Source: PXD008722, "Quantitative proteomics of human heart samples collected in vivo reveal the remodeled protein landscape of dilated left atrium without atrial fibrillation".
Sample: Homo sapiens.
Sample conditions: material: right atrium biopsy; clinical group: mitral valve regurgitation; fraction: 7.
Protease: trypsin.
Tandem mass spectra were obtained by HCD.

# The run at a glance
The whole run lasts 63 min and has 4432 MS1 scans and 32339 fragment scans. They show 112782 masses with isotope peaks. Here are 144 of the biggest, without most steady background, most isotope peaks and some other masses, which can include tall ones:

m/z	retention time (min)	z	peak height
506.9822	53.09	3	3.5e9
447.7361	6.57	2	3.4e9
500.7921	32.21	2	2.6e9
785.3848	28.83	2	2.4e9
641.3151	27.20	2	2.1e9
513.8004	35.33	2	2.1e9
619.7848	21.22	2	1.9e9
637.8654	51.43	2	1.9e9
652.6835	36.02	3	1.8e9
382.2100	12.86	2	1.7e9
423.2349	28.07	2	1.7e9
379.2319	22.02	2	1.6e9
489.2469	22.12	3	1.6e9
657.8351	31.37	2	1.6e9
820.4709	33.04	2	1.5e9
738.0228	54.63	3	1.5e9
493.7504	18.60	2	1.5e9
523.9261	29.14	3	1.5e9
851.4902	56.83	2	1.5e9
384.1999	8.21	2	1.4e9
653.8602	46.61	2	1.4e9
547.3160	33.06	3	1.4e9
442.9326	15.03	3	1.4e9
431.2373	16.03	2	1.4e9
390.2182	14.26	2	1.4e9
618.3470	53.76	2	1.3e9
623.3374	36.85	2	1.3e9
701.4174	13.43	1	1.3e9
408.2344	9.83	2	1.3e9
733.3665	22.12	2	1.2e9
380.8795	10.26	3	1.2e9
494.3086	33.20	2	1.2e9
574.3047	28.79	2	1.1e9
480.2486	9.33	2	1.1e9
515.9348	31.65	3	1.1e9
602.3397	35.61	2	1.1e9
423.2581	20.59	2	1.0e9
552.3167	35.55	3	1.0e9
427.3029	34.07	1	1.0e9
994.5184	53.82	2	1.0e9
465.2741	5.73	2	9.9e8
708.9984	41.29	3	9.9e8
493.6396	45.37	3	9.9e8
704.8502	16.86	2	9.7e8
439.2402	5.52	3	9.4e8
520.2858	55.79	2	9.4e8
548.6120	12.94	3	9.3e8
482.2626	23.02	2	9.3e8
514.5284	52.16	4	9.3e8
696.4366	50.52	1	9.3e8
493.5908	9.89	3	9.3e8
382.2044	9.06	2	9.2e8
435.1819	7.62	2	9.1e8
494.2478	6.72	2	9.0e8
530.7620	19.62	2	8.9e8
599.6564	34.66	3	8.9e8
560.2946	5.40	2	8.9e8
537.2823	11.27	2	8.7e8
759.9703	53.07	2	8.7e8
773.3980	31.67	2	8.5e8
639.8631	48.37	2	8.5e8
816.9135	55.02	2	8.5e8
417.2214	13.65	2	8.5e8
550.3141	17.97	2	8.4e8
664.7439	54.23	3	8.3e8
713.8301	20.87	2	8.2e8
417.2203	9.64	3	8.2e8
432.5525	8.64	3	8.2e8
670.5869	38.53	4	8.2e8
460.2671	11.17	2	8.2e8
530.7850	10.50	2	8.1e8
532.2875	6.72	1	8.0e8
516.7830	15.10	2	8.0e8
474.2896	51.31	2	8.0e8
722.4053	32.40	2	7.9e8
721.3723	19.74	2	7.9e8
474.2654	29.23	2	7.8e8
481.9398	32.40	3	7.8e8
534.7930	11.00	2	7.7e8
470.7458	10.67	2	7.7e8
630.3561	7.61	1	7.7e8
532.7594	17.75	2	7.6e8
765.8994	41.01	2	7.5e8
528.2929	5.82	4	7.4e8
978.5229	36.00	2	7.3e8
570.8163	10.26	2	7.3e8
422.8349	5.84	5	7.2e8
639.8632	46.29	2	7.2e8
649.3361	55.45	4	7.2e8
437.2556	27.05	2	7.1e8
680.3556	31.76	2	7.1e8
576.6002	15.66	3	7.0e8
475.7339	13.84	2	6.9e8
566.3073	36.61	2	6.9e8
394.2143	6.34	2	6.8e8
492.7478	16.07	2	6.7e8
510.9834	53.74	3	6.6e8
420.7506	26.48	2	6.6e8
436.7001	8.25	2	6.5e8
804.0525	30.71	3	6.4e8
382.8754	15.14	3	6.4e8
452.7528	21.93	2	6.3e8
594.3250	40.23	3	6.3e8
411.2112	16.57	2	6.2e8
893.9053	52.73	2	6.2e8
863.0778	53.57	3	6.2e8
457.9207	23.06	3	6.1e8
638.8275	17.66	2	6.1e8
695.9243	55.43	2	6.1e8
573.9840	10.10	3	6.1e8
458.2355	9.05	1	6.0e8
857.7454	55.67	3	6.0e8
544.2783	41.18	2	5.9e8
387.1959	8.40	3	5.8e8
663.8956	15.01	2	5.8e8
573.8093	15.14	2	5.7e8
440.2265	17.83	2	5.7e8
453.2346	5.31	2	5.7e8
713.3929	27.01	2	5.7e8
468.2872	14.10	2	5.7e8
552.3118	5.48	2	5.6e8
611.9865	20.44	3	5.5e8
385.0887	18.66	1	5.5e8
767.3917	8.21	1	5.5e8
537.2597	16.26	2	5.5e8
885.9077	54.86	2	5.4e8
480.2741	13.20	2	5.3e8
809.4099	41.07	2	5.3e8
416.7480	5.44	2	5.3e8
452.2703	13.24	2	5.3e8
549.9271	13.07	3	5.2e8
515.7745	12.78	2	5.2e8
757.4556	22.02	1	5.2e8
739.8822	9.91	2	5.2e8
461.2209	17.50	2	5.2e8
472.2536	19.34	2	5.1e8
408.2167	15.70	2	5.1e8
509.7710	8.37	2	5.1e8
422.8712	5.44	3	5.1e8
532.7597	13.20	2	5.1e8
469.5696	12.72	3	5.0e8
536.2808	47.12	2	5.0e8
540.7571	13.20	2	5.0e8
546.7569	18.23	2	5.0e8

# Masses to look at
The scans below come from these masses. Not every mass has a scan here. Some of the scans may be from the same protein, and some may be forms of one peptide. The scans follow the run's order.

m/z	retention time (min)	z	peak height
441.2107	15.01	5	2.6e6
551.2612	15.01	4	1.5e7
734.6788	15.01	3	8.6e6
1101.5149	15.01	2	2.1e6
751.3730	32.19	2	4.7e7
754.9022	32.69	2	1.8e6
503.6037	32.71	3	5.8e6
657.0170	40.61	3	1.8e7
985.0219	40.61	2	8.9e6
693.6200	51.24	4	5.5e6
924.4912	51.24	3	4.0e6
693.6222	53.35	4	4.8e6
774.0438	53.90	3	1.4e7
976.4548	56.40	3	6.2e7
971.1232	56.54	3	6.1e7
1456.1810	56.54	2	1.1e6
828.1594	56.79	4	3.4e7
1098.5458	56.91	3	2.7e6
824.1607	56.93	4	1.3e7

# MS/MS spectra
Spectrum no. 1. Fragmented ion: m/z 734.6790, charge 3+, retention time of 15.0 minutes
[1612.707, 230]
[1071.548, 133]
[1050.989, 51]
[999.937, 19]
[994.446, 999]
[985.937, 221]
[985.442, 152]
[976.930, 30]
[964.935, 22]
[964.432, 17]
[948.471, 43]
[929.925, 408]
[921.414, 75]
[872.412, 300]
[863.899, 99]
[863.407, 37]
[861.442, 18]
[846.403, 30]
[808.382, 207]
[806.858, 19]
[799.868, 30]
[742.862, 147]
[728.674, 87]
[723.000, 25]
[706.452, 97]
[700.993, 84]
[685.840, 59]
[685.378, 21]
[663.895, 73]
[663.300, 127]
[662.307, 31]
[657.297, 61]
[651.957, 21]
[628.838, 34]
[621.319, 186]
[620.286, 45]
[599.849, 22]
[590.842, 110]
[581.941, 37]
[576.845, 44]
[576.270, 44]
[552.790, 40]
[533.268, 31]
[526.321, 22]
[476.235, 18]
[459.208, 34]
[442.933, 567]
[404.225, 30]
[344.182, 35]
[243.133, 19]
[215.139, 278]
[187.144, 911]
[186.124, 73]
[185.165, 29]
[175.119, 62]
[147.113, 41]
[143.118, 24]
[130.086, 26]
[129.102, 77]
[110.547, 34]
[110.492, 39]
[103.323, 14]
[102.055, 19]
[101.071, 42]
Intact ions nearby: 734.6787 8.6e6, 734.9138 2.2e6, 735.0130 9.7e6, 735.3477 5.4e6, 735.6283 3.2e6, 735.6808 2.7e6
Proposed peptides:
  TLEDQMNEHRSKAEETQR: confident
From: Myosin-7 (MYH7, P12883)
Ion assignments:
mz,ion
101.071,immonium Q
102.055,immonium E
175.119,y1
187.144,a2
215.139,b2
243.133,int(LE)
344.182,b3
404.225,y3
459.208,b4
533.268,y4
552.790,y9^2+
620.286,y15^3+
621.319,y10^2+
662.307,y5
663.300,y16^3+
685.840,y11^2+
700.993,y17^3+
728.674,precursor-18^3+
742.862,y12^2+
799.868,y13-17^2+
808.382,y13^2+
861.442,y7
863.407,y14-18^2+
863.899,y14-17^2+
872.412,y14^2+
921.414,y15-17^2+
929.925,y15^2+
948.471,y8
985.442,y16-18^2+
985.937,y16-17^2+
994.446,y16^2+
1050.989,y17^2+

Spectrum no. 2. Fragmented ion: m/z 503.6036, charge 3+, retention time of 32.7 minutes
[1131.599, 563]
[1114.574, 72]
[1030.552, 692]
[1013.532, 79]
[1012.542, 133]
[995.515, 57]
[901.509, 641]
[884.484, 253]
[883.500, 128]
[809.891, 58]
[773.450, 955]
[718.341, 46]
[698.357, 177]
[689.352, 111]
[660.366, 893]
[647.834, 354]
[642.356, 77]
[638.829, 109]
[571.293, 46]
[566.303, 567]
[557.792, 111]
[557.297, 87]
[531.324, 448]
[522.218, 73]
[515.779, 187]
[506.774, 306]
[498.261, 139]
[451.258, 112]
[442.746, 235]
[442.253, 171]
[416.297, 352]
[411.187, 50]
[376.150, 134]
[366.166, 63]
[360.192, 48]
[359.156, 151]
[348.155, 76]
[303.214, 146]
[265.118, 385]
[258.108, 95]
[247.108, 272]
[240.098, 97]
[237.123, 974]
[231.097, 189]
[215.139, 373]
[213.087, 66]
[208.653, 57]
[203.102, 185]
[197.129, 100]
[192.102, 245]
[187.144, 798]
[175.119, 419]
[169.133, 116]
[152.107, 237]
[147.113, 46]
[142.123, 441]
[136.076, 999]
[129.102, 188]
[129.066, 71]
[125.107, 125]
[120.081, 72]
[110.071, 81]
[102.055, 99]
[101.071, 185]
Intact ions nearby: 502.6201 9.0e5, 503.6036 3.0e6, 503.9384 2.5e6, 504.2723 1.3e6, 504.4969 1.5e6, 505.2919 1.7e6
Proposed peptides:
  LTYTQ[Deamidated]QLEDLKR: confident
From: Myosin-7 (MYH7, P12883)
Ion assignments:
mz,ion
101.071,immonium Q
102.055,immonium E
136.076,immonium Y
175.119,y1
187.144,a2
197.129,b2-18
203.102,int(TQ[Deamidated]-28)
208.653,y3^2+
213.087,int(TQ[Deamidated]-18)
215.139,b2
231.097,int(TQ[Deamidated])
237.123,int(TY-28)
247.108,int(TY-18)
258.108,int(Q[Deamidated]Q)
265.118,int(TY)
303.214,y2
348.155,int(TYT-18)
359.156,int(TQ[Deamidated]Q)
360.192,b3-18
366.166,int(TYT)
416.297,y3
442.253,y7-18^2+
442.746,y7-17^2+
451.258,y7^2+
506.774,y8-18^2+
515.779,y8^2+
522.218,int(YTQ[Deamidated]Q)
531.324,y4
557.297,y9-18^2+
557.792,y9-17^2+
566.303,y9^2+
638.829,y10-18^2+
642.356,y5-18
647.834,y10^2+
660.366,y5
689.352,y11-18^2+
698.357,y11^2+
718.341,b6-18
773.450,y6
883.500,y7-18
884.484,y7-17
901.509,y7
1012.542,y8-18
1013.532,y8-17
1030.552,y8
1114.574,y9-17
1131.599,y9

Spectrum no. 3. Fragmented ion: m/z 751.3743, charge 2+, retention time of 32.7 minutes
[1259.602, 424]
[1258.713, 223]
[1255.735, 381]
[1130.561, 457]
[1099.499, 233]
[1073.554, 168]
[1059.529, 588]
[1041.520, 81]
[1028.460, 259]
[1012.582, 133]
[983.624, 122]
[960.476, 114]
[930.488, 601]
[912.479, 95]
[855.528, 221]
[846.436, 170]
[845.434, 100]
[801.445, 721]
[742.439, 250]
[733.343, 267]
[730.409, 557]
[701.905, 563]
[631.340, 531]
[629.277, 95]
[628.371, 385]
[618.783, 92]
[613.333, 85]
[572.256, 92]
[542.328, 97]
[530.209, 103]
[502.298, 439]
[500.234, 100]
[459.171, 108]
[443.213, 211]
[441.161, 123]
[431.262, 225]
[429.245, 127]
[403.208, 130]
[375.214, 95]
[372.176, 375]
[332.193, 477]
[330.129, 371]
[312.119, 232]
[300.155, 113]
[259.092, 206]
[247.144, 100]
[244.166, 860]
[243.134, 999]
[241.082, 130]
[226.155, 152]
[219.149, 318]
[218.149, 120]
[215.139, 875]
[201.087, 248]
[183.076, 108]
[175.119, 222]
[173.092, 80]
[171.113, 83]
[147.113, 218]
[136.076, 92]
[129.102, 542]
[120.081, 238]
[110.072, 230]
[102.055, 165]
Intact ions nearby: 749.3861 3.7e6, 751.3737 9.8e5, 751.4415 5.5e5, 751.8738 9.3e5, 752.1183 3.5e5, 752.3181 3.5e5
Proposed peptides:
  LQ[Deamidated]EAEEAVEAVNAK: confident
From: Myosin-7 (MYH7, P12883)
Ion assignments:
mz,ion
102.055,immonium E
129.102,y1-18
147.113,y1
171.113,int(AV)
173.092,int(EA-28)
183.076,int(EA-18)
201.087,int(EA)
215.139,a2
218.149,y2
241.082,int(Q[Deamidated]E-18)
243.134,b2
259.092,int(Q[Deamidated]E)
300.155,int(EAV)
312.119,int(Q[Deamidated]EA-18)
330.129,int(Q[Deamidated]EA)
332.193,y3
372.176,b3
431.262,y4
443.213,b4
459.171,int(Q[Deamidated]EAE)
502.298,y5
572.256,b5
613.333,y6-18
631.340,y6
730.409,y7
801.445,y8
912.479,y9-18
930.488,y9
1041.520,y10-18
1059.529,y10
1130.561,y11
1259.602,y12

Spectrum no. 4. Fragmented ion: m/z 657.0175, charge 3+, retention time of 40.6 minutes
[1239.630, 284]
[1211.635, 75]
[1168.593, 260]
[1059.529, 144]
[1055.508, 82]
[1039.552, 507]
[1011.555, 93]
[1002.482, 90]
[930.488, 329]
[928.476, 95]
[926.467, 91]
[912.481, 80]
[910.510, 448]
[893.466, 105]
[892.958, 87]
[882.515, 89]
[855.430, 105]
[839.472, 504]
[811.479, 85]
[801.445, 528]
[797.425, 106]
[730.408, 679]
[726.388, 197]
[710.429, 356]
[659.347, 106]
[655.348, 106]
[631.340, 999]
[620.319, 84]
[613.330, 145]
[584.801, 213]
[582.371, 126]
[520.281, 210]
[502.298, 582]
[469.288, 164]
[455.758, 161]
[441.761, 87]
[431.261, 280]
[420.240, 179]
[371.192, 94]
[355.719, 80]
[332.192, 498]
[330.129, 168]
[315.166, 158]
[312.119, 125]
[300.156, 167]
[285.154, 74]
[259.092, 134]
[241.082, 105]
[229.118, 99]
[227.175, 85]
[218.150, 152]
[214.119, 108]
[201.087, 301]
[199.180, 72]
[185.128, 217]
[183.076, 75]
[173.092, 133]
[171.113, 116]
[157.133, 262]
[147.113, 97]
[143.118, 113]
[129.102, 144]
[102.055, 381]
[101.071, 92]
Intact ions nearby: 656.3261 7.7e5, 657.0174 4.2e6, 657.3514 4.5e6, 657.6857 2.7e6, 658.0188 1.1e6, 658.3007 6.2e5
Compared with scan 3, the neutral mass is about 467.30 Da heavier. Shared peaks include that scan's y3, y4, y5, y6, y7, y8, y9 and y10. Moved by the same mass: scan 3's b2 to 710.429 (b6 here), b3 to 839.472 (b7 here), b4 to 910.510 (b8 here), b5 to 1039.552 (b9 here).
Proposed peptides:
  LAQRLQEAEEAVEAVNAK: confident
From: Myosin-7 (MYH7, P12883)
Ion assignments:
mz,ion
101.071,immonium Q
102.055,immonium E
129.102,y1-18
143.118,int(AV-28)
147.113,y1
157.133,a2
171.113,int(AV)
173.092,int(EA-28)
183.076,int(EA-18)
185.128,b2
201.087,int(EA)
214.119,int(VN)
218.150,y2
229.118,int(VE)
241.082,int(EE-18)
259.092,int(EE)
285.154,int(AVN)
300.156,int(EAV)
312.119,int(EAE-18)
315.166,y3-17
330.129,int(EAE)
332.192,y3
355.719,b6^2+
371.192,int(LQE)
420.240,b7^2+
431.261,y4
455.758,b8^2+
469.288,b4
502.298,y5
520.281,b9^2+
582.371,b5
584.801,b10^2+
613.330,y6-18
620.319,b11^2+
631.340,y6
710.429,b6
730.408,y7
801.445,y8
811.479,a7
839.472,b7
882.515,a8
892.958,y16^2+
893.466,y16^2+ 13C
910.510,b8
912.481,y9-18
928.476,y17^2+
930.488,y9
1011.555,a9
1039.552,b9
1059.529,y10
1168.593,b10
1211.635,a11
1239.630,b11

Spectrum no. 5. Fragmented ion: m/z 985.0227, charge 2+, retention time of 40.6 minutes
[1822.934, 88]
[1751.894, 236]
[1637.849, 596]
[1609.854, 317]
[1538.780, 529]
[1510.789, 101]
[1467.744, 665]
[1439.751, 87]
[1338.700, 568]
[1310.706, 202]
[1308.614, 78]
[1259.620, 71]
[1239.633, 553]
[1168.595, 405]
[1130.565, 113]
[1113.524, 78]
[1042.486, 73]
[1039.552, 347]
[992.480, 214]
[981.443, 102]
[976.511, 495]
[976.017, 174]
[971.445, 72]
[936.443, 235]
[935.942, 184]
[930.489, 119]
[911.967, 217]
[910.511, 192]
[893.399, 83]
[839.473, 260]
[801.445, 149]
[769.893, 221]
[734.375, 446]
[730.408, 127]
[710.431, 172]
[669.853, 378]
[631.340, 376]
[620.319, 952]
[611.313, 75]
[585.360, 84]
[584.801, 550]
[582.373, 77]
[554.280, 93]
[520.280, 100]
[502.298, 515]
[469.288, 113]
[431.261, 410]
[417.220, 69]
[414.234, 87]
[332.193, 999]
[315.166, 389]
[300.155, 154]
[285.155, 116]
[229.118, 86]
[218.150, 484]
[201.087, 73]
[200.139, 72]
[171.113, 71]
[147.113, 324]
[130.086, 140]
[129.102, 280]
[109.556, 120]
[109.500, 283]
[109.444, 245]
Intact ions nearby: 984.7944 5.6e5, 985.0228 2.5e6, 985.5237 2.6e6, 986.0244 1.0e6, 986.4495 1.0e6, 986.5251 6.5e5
Same neutral mass as scan 4, in a different charge state and at about the same time. Recurring here: scan 4's y2, y3, y4, y5, y6, y7, y8 and y9.
Proposed peptides:
  LAQRLQEAEEAVEAVNAK: confident
From: Myosin-7 (MYH7, P12883)
Ion assignments:
mz,ion
129.102,y1-18
130.086,y1-17
147.113,y1
171.113,int(AV)
200.139,y2-18
201.087,int(EA)
218.150,y2
229.118,int(VE)
285.155,int(AVN)
300.155,int(EAV)
315.166,y3-17
332.193,y3
414.234,y4-17
431.261,y4
469.288,b4
502.298,y5
520.280,b9^2+
582.373,b5
584.801,b10^2+
611.313,b11-18^2+
620.319,b11^2+
631.340,y6
669.853,b12^2+
710.431,b6
730.408,y7
734.375,b13^2+
769.893,b14^2+
801.445,y8
839.473,b7
910.511,b8
911.967,b17^2+
930.489,y9
976.017,precursor-18^2+
976.511,precursor-17^2+
1039.552,b9
1130.565,y11
1168.595,b10
1239.633,b11
1259.620,y12
1310.706,a12
1338.700,b12
1439.751,a13
1467.744,b13
1510.789,a14
1538.780,b14
1609.854,a15
1637.849,b15
1751.894,b16
1822.934,b17

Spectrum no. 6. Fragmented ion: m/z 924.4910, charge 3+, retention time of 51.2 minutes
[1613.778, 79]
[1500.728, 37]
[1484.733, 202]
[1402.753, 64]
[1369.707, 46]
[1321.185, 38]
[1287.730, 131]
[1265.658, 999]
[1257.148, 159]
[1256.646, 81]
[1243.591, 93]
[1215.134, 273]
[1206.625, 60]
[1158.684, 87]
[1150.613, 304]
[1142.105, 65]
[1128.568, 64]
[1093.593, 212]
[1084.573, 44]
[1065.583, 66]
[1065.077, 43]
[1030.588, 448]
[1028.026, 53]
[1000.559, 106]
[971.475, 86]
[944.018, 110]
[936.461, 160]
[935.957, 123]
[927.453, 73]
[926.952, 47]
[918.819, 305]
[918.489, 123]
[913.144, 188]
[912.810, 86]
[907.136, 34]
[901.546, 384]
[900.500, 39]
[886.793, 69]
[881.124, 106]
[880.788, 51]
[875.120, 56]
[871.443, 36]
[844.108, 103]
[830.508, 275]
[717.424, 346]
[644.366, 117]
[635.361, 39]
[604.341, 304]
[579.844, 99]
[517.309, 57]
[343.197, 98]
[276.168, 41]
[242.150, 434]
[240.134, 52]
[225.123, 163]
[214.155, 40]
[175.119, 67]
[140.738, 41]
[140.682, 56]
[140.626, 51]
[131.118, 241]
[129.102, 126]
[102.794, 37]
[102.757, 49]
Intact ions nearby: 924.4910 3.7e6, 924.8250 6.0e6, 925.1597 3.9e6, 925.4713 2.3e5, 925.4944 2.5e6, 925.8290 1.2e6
Proposed peptides:
  LQTENGELSRQLDEKEALISQLTR: confident
From: Myosin-7 (MYH7, P12883)
Ion assignments:
mz,ion
175.119,y1
214.155,a2
225.123,b2-17
242.150,b2
276.168,y2
343.197,b3
517.309,y4
579.844,y10^2+
604.341,y5
635.361,y11-18^2+
644.366,y11^2+
717.424,y6
830.508,y7
844.108,y22^3+
871.443,b15^2+
886.793,y23^3+
900.500,y15^2+
901.546,y8
918.489,precursor-18^3+
918.819,precursor-17^3+
926.952,b16-18^2+
927.453,b16-17^2+
935.957,b16^2+
936.461,b16^2+ 13C
944.018,y16^2+
971.475,b17^2+
1000.559,y17^2+
1028.026,b18^2+
1030.588,y9
1065.077,y18^2+
1065.583,y18^2+ 13C
1084.573,b19^2+
1093.593,y19^2+
1128.568,b10
1142.105,y20-17^2+
1150.613,y20^2+
1158.684,y10
1206.625,y21-17^2+
1215.134,y21^2+
1257.148,y22-17^2+
1265.658,y22^2+
1287.730,y11
1321.185,y23-17^2+
1369.707,b12
1402.753,y12
1484.733,b13
1613.778,b14

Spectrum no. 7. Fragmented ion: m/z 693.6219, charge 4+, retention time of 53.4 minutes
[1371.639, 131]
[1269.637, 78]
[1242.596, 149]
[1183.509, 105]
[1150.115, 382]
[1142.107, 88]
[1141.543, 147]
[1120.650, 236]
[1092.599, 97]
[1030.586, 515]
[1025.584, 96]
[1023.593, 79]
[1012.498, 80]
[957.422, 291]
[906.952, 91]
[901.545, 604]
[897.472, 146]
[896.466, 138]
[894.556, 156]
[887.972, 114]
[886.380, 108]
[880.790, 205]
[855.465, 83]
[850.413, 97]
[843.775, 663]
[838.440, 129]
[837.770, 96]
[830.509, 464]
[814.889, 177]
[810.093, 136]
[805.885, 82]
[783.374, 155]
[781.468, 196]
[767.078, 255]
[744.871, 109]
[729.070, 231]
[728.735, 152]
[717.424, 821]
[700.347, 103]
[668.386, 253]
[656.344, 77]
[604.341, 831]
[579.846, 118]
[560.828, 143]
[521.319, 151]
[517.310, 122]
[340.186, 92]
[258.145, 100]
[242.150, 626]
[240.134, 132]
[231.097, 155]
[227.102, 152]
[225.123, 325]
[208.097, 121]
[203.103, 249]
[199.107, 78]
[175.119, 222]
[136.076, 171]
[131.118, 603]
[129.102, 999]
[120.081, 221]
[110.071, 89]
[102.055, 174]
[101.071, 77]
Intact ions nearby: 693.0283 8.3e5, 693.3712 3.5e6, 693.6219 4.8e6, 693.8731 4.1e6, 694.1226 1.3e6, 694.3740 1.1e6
The same neutral mass as scan 6, at another charge, but 2 min later. Shared peaks include scan 6's y1, y4, y5, y6, y7, y8, y9 and y10^2+.
Proposed peptides:
  LQTENGELSRQLDEKEALISQLTR: probable
From: Myosin-7 (MYH7, P12883)
Ion assignments:
mz,ion
101.071,immonium Q
102.055,immonium E
175.119,y1
225.123,b2-17
242.150,b2
517.310,y4
579.846,y10^2+
604.341,y5
717.424,y6
830.509,y7
901.545,y8
1030.586,y9
1142.107,y20-17^2+

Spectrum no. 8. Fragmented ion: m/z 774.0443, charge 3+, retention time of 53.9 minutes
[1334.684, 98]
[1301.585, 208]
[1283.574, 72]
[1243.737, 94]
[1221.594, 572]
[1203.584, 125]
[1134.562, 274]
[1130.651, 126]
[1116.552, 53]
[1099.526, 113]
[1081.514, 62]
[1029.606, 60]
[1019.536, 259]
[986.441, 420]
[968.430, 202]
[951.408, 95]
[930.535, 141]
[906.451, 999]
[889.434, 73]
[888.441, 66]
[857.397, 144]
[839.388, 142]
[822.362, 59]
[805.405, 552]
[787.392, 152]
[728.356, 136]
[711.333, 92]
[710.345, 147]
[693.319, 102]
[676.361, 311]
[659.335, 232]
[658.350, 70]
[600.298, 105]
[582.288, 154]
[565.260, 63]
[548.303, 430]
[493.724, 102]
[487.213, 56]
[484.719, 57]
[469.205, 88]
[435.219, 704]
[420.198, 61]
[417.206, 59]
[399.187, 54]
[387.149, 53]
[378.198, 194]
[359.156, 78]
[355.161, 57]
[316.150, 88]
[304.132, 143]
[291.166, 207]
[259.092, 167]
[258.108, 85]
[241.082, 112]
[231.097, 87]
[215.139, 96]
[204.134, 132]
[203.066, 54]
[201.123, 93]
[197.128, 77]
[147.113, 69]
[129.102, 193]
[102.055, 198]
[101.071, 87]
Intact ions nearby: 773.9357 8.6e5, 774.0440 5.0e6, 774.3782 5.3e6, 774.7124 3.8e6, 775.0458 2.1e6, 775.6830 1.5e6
Proposed peptides:
  EN[Deamidated]KNLQEEISDLTEQLGSSGK: likely
  ENKN[Deamidated]LQEEISDLTEQLGSSGK: unlikely
The site of the modification is ambiguous.
From: Myosin-7 (MYH7, P12883)
Ion assignments, taking the likeliest candidate:
mz,ion
101.071,immonium Q
102.055,a1
129.102,y1-18
147.113,y1
197.128,int(LT-18)
201.123,int(IS)
203.066,int(SD)
204.134,y2
215.139,int(LT)
231.097,int(TE)
241.082,int(EE-18)
258.108,int(QE)
259.092,int(EE)
291.166,y3
316.150,int(ISD)
355.161,b3-18
359.156,int(TEQ)
378.198,y4
387.149,int(QEE)
417.206,y5-18
420.198,b7-18^2+
435.219,y5
469.205,b4-18
484.719,b8-18^2+
487.213,b4
493.724,b8^2+
548.303,y6
582.288,b5-18
600.298,b5
658.350,y7-18
659.335,y7-17
676.361,y7
710.345,b6-18
711.333,b6-17
728.356,b6
787.392,y8-18
805.405,y8
839.388,b7-18
857.397,b7
888.441,y9-18
906.451,y9
968.430,b8-18
986.441,b8
1019.536,y10
1081.514,b9-18
1099.526,b9
1116.552,y11-18
1134.562,y11
1203.584,y12-18
1221.594,y12
1283.574,b11-18
1301.585,b11
1334.684,y13

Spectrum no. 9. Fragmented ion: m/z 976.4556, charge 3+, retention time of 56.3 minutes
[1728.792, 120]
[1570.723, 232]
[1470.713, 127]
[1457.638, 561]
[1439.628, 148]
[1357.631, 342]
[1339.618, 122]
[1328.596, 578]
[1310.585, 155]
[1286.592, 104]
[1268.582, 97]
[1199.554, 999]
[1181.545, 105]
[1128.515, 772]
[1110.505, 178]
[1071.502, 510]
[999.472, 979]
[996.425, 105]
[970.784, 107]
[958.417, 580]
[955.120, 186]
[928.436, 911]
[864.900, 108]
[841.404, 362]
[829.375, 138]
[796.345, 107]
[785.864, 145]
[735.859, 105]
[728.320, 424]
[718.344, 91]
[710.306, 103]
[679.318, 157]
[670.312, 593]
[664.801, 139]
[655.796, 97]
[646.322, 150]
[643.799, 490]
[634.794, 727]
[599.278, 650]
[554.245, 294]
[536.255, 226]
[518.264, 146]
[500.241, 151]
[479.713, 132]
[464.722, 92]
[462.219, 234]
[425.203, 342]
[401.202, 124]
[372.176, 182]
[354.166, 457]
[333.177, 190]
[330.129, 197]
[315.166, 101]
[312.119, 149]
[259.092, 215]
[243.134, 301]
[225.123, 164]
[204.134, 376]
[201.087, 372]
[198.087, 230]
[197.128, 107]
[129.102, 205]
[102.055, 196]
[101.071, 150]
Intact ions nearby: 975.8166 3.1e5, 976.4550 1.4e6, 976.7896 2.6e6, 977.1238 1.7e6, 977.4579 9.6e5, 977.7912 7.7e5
Proposed peptides:
  [Gln->pyro-Glu]-QLEAEKM[Oxidation]ELQSALEEAEASLEHEEGK: confident
From: Myosin-7 (MYH7, P12883)
Ion assignments:
mz,ion
101.071,immonium Q
102.055,immonium E
129.102,y1-18
197.128,a2
201.087,int(EA)
204.134,y2
225.123,b2
243.134,int(LE)
259.092,int(EE)
312.119,int(EAE-18)
315.166,y3-18
330.129,int(EAE)
333.177,y3
354.166,b3
372.176,int(LEE)
401.202,int(SALE)
425.203,b4
462.219,y4
464.722,y8^2+
479.713,b8^2+
500.241,y9^2+
518.264,int(KM[Oxidation]EL)
536.255,b9^2+
554.245,b5
599.278,y5
634.794,b11-18^2+
643.799,b11^2+
655.796,y12-18^2+
664.801,y12^2+
670.312,b12-18^2+
679.318,b12^2+
710.306,y6-18
728.320,y6
735.859,b13^2+
785.864,y14^2+
829.375,b7
841.404,y7
864.900,b15^2+
928.436,y8
955.120,precursor-64^3+
958.417,b8
970.784,precursor-17^3+
999.472,y9
1071.502,b9
1110.505,y10-18
1128.515,y10
1181.545,b10-18
1199.554,b10
1268.582,b11-18
1286.592,b11
1310.585,y12-18
1328.596,y12
1339.618,b12-18
1357.631,b12
1439.628,y13-18
1457.638,y13
1470.713,b13
1570.723,y14
1728.792,b15

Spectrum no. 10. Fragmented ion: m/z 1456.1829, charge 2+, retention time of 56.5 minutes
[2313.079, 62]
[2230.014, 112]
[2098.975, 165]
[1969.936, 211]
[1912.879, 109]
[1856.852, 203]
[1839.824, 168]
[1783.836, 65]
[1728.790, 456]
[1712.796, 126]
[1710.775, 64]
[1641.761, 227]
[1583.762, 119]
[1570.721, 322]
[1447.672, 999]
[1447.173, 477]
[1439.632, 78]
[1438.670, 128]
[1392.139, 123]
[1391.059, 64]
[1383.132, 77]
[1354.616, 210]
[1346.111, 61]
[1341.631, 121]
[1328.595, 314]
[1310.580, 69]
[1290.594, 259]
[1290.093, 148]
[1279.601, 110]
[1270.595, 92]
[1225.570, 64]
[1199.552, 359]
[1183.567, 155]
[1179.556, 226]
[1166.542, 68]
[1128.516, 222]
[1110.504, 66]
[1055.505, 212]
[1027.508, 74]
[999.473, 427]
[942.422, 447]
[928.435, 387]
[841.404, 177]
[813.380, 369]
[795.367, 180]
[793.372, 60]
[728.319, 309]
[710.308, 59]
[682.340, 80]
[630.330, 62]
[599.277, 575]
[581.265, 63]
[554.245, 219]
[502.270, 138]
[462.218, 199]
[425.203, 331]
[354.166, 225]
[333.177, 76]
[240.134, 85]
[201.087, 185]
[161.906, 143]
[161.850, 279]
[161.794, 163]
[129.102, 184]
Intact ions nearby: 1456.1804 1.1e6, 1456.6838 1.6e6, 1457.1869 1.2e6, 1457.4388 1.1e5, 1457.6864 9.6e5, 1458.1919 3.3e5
Against scan 9, this peptide measures about 15.99 Da lighter. Recurring here: scan 9's y5, y6, y7, y8, y9, y10, y12 and y14. Shifted by that mass: that scan's b7 to 813.380, b8 to 942.422, b9 to 1055.505, b10 to 1183.567, b11 to 1270.595.
Proposed peptides:
  [Gln->pyro-Glu]-QLEAEKMELQSALEEAEASLEHEEGK: confident
From: Myosin-7 (MYH7, P12883)
Ion assignments:
mz,ion
129.102,y1-18
201.087,int(EA)
333.177,y3
354.166,b3
425.203,b4
462.218,y4
502.270,int(KMEL)
554.245,b5
581.265,y5-18
599.277,y5
682.340,b6
710.308,y6-18
728.319,y6
795.367,b7-18
813.380,b7
841.404,y7
928.435,y8
942.422,b8
999.473,y9
1027.508,a9
1055.505,b9
1110.504,y10-18
1128.516,y10
1166.542,b10-17
1179.556,y21^2+
1183.567,b10
1199.552,y11
1225.570,b22^2+
1270.595,b11
1279.601,y23^2+
1290.093,b23^2+
1290.594,b23^2+ 13C
1310.580,y12-18
1328.595,y12
1341.631,b12
1346.111,b24-17^2+
1354.616,b24^2+
1383.132,b25^2+
1392.139,y25-17^2+
1439.632,y13-18
1447.173,precursor-18^2+
1447.672,precursor-17^2+
1570.721,y14
1583.762,b14
1641.761,y15
1710.775,y16-18
1712.796,b15
1728.790,y16
1783.836,b16
1839.824,y17-17
1856.852,y17
1912.879,b17
1969.936,y18
2098.975,y19
2230.014,y20
2313.079,b21

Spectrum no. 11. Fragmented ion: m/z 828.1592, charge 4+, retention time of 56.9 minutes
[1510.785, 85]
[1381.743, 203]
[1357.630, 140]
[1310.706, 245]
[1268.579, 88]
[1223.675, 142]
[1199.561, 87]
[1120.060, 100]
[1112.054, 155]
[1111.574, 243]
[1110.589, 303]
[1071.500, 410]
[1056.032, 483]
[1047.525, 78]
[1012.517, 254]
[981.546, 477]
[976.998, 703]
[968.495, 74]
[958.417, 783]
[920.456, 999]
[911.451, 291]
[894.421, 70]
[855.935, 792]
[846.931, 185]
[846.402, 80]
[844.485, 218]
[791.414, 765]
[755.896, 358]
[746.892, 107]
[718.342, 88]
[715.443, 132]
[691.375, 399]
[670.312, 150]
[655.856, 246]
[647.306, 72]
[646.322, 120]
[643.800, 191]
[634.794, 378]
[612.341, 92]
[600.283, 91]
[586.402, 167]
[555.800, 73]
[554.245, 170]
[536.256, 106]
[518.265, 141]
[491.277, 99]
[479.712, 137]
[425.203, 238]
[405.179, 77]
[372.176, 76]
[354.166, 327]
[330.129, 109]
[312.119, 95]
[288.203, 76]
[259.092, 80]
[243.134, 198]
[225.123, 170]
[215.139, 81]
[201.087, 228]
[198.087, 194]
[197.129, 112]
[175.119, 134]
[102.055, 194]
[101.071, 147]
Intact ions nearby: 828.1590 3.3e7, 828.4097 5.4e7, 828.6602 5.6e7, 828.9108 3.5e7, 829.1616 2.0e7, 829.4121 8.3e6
Relative to scan 9, this peptide measures about 382.26 Da heavier. Shared peaks include that scan's b5, b8, b8^2+, b9, b9^2+, b10, b11^2+ and b12. Moved by the same mass: scan 9's y2 to 586.402 (y5 here), y3 to 715.443 (y6 here), y4 to 844.485 (y7 here), y5 to 981.546 (y8 here), y6 to 1110.589 (y9 here).
Proposed peptides:
  [Gln->pyro-Glu]-QLEAEKM[Oxidation]ELQSALEEAEASLEHEEGKILR: confident
From: Myosin-7 (MYH7, P12883)
Ion assignments:
mz,ion
101.071,immonium Q
102.055,immonium E
175.119,y1
197.129,a2
201.087,int(EA)
215.139,int(LE-28)
225.123,b2
243.134,int(LE)
259.092,int(EE)
288.203,y2
312.119,int(EAE-18)
330.129,int(EAE)
354.166,b3
372.176,int(LEE)
405.179,int(EKM[Oxidation])
425.203,b4
479.712,b8^2+
491.277,y8^2+
518.265,int(KM[Oxidation]EL)
536.256,b9^2+
554.245,b5
555.800,y9^2+
586.402,y5
600.283,b10^2+
612.341,y10^2+
634.794,b11-18^2+
643.800,b11^2+
655.856,y11^2+
670.312,b12-18^2+
691.375,y12^2+
715.443,y6
746.892,y13-18^2+
755.896,y13^2+
791.414,y14^2+
844.485,y7
846.931,y15-18^2+
855.935,y15^2+
894.421,b8-64
911.451,y16-18^2+
920.456,y16^2+
958.417,b8
976.998,y17^2+
981.546,y8
1012.517,y18^2+
1047.525,y19-17^2+
1056.032,y19^2+
1071.500,b9
1110.589,y9
1120.060,y20^2+
1199.561,b10
1223.675,y10
1268.579,b11-18
1310.706,y11
1357.630,b12
1381.743,y12
1510.785,y13

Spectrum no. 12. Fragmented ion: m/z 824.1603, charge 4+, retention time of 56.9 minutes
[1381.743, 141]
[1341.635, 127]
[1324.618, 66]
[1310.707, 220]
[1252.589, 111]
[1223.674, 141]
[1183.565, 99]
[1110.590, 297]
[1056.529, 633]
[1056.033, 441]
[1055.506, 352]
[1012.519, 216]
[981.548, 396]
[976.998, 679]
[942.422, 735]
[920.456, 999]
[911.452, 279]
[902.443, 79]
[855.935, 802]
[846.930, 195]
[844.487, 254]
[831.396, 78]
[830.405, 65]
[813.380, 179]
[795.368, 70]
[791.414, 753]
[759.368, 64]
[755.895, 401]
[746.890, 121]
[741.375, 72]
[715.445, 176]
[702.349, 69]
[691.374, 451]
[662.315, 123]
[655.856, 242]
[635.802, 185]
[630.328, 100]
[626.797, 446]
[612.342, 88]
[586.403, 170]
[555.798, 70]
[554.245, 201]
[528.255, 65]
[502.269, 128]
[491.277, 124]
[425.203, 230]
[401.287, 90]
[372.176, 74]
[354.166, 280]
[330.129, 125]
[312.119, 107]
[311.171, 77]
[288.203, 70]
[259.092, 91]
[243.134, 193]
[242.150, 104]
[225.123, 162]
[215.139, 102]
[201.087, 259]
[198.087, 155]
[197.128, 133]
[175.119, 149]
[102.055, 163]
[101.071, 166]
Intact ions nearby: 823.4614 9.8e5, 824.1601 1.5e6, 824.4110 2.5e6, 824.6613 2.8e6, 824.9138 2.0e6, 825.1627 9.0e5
Relative to scan 11, this peptide measures about 16.00 Da lighter. The peaks in common include scan 11's y12^2+, y13^2+, y14^2+, y15^2+, y16^2+, y17^2+, y18^2+ and y19^2+. Shifted by that mass, divided by the ion's charge: scan 11's b8 to 942.422, b9 to 1055.506, b9^2+ to 528.255, b10 to 1183.565, b11^2+ to 635.802.
Proposed peptides:
  [Gln->pyro-Glu]-QLEAEKMELQSALEEAEASLEHEEGKILR: confident
From: Myosin-7 (MYH7, P12883)
Ion assignments:
mz,ion
101.071,immonium Q
102.055,immonium E
175.119,y1
197.128,a2
201.087,int(EA)
215.139,int(LE-28)
225.123,b2
242.150,int(LQ)
243.134,int(LE)
259.092,int(EE)
288.203,y2
312.119,int(EAE-18)
330.129,int(EAE)
354.166,b3
372.176,int(LEE)
401.287,y3
425.203,b4
491.277,y8^2+
502.269,int(KMEL)
528.255,b9^2+
554.245,b5
555.798,y9^2+
586.403,y5
612.342,y10^2+
626.797,b11-18^2+
635.802,b11^2+
655.856,y11^2+
662.315,b12-18^2+
691.374,y12^2+
715.445,y6
746.890,y13-18^2+
755.895,y13^2+
791.414,y14^2+
795.368,b7-18
813.380,b7
844.487,y7
846.930,y15-18^2+
855.935,y15^2+
911.452,y16-18^2+
920.456,y16^2+
942.422,b8
976.998,y17^2+
981.548,y8
1012.519,y18^2+
1055.506,b9
1056.033,y19^2+
1056.529,y19^2+ 13C
1110.590,y9
1183.565,b10
1223.674,y10
1252.589,b11-18
1310.707,y11
1324.618,b12-17
1341.635,b12
1381.743,y12

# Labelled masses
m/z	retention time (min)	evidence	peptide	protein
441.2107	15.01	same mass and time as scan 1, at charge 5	TLEDQMNEHRSKAEETQR	MYH7
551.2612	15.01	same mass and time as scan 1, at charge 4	TLEDQMNEHRSKAEETQR	MYH7
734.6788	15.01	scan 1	TLEDQMNEHRSKAEETQR	MYH7
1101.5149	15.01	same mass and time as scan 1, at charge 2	TLEDQMNEHRSKAEETQR	MYH7
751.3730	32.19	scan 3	LQ[Deamidated]EAEEAVEAVNAK	MYH7
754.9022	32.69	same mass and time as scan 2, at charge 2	LTYTQ[Deamidated]QLEDLKR	MYH7
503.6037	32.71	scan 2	LTYTQ[Deamidated]QLEDLKR	MYH7
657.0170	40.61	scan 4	LAQRLQEAEEAVEAVNAK	MYH7
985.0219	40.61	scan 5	LAQRLQEAEEAVEAVNAK	MYH7
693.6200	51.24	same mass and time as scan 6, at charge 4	LQTENGELSRQLDEKEALISQLTR	MYH7
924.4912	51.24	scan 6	LQTENGELSRQLDEKEALISQLTR	MYH7
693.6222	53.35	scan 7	LQTENGELSRQLDEKEALISQLTR	MYH7
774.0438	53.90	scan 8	EN[Deamidated]KNLQEEISDLTEQLGSSGK (site uncertain)	MYH7
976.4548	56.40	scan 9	[Gln->pyro-Glu]-QLEAEKM[Oxidation]ELQSALEEAEASLEHEEGK	MYH7
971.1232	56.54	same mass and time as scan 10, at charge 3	[Gln->pyro-Glu]-QLEAEKMELQSALEEAEASLEHEEGK	MYH7
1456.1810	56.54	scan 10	[Gln->pyro-Glu]-QLEAEKMELQSALEEAEASLEHEEGK	MYH7
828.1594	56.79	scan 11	[Gln->pyro-Glu]-QLEAEKM[Oxidation]ELQSALEEAEASLEHEEGKILR	MYH7
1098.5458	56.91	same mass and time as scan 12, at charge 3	[Gln->pyro-Glu]-QLEAEKMELQSALEEAEASLEHEEGKILR	MYH7
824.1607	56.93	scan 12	[Gln->pyro-Glu]-QLEAEKMELQSALEEAEASLEHEEGKILR	MYH7

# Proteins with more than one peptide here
- Scans 1, 2, 3, 4, 5, 6, 7, 8, 9, 10, 11 and 12: 8 peptides of Myosin-7 (MYH7, P12883). These scans cover residues 1251-1268, 1280-1303, 1306-1317, 1393-1410, 1501-1521 and 1532-1560 of its 1935 residues.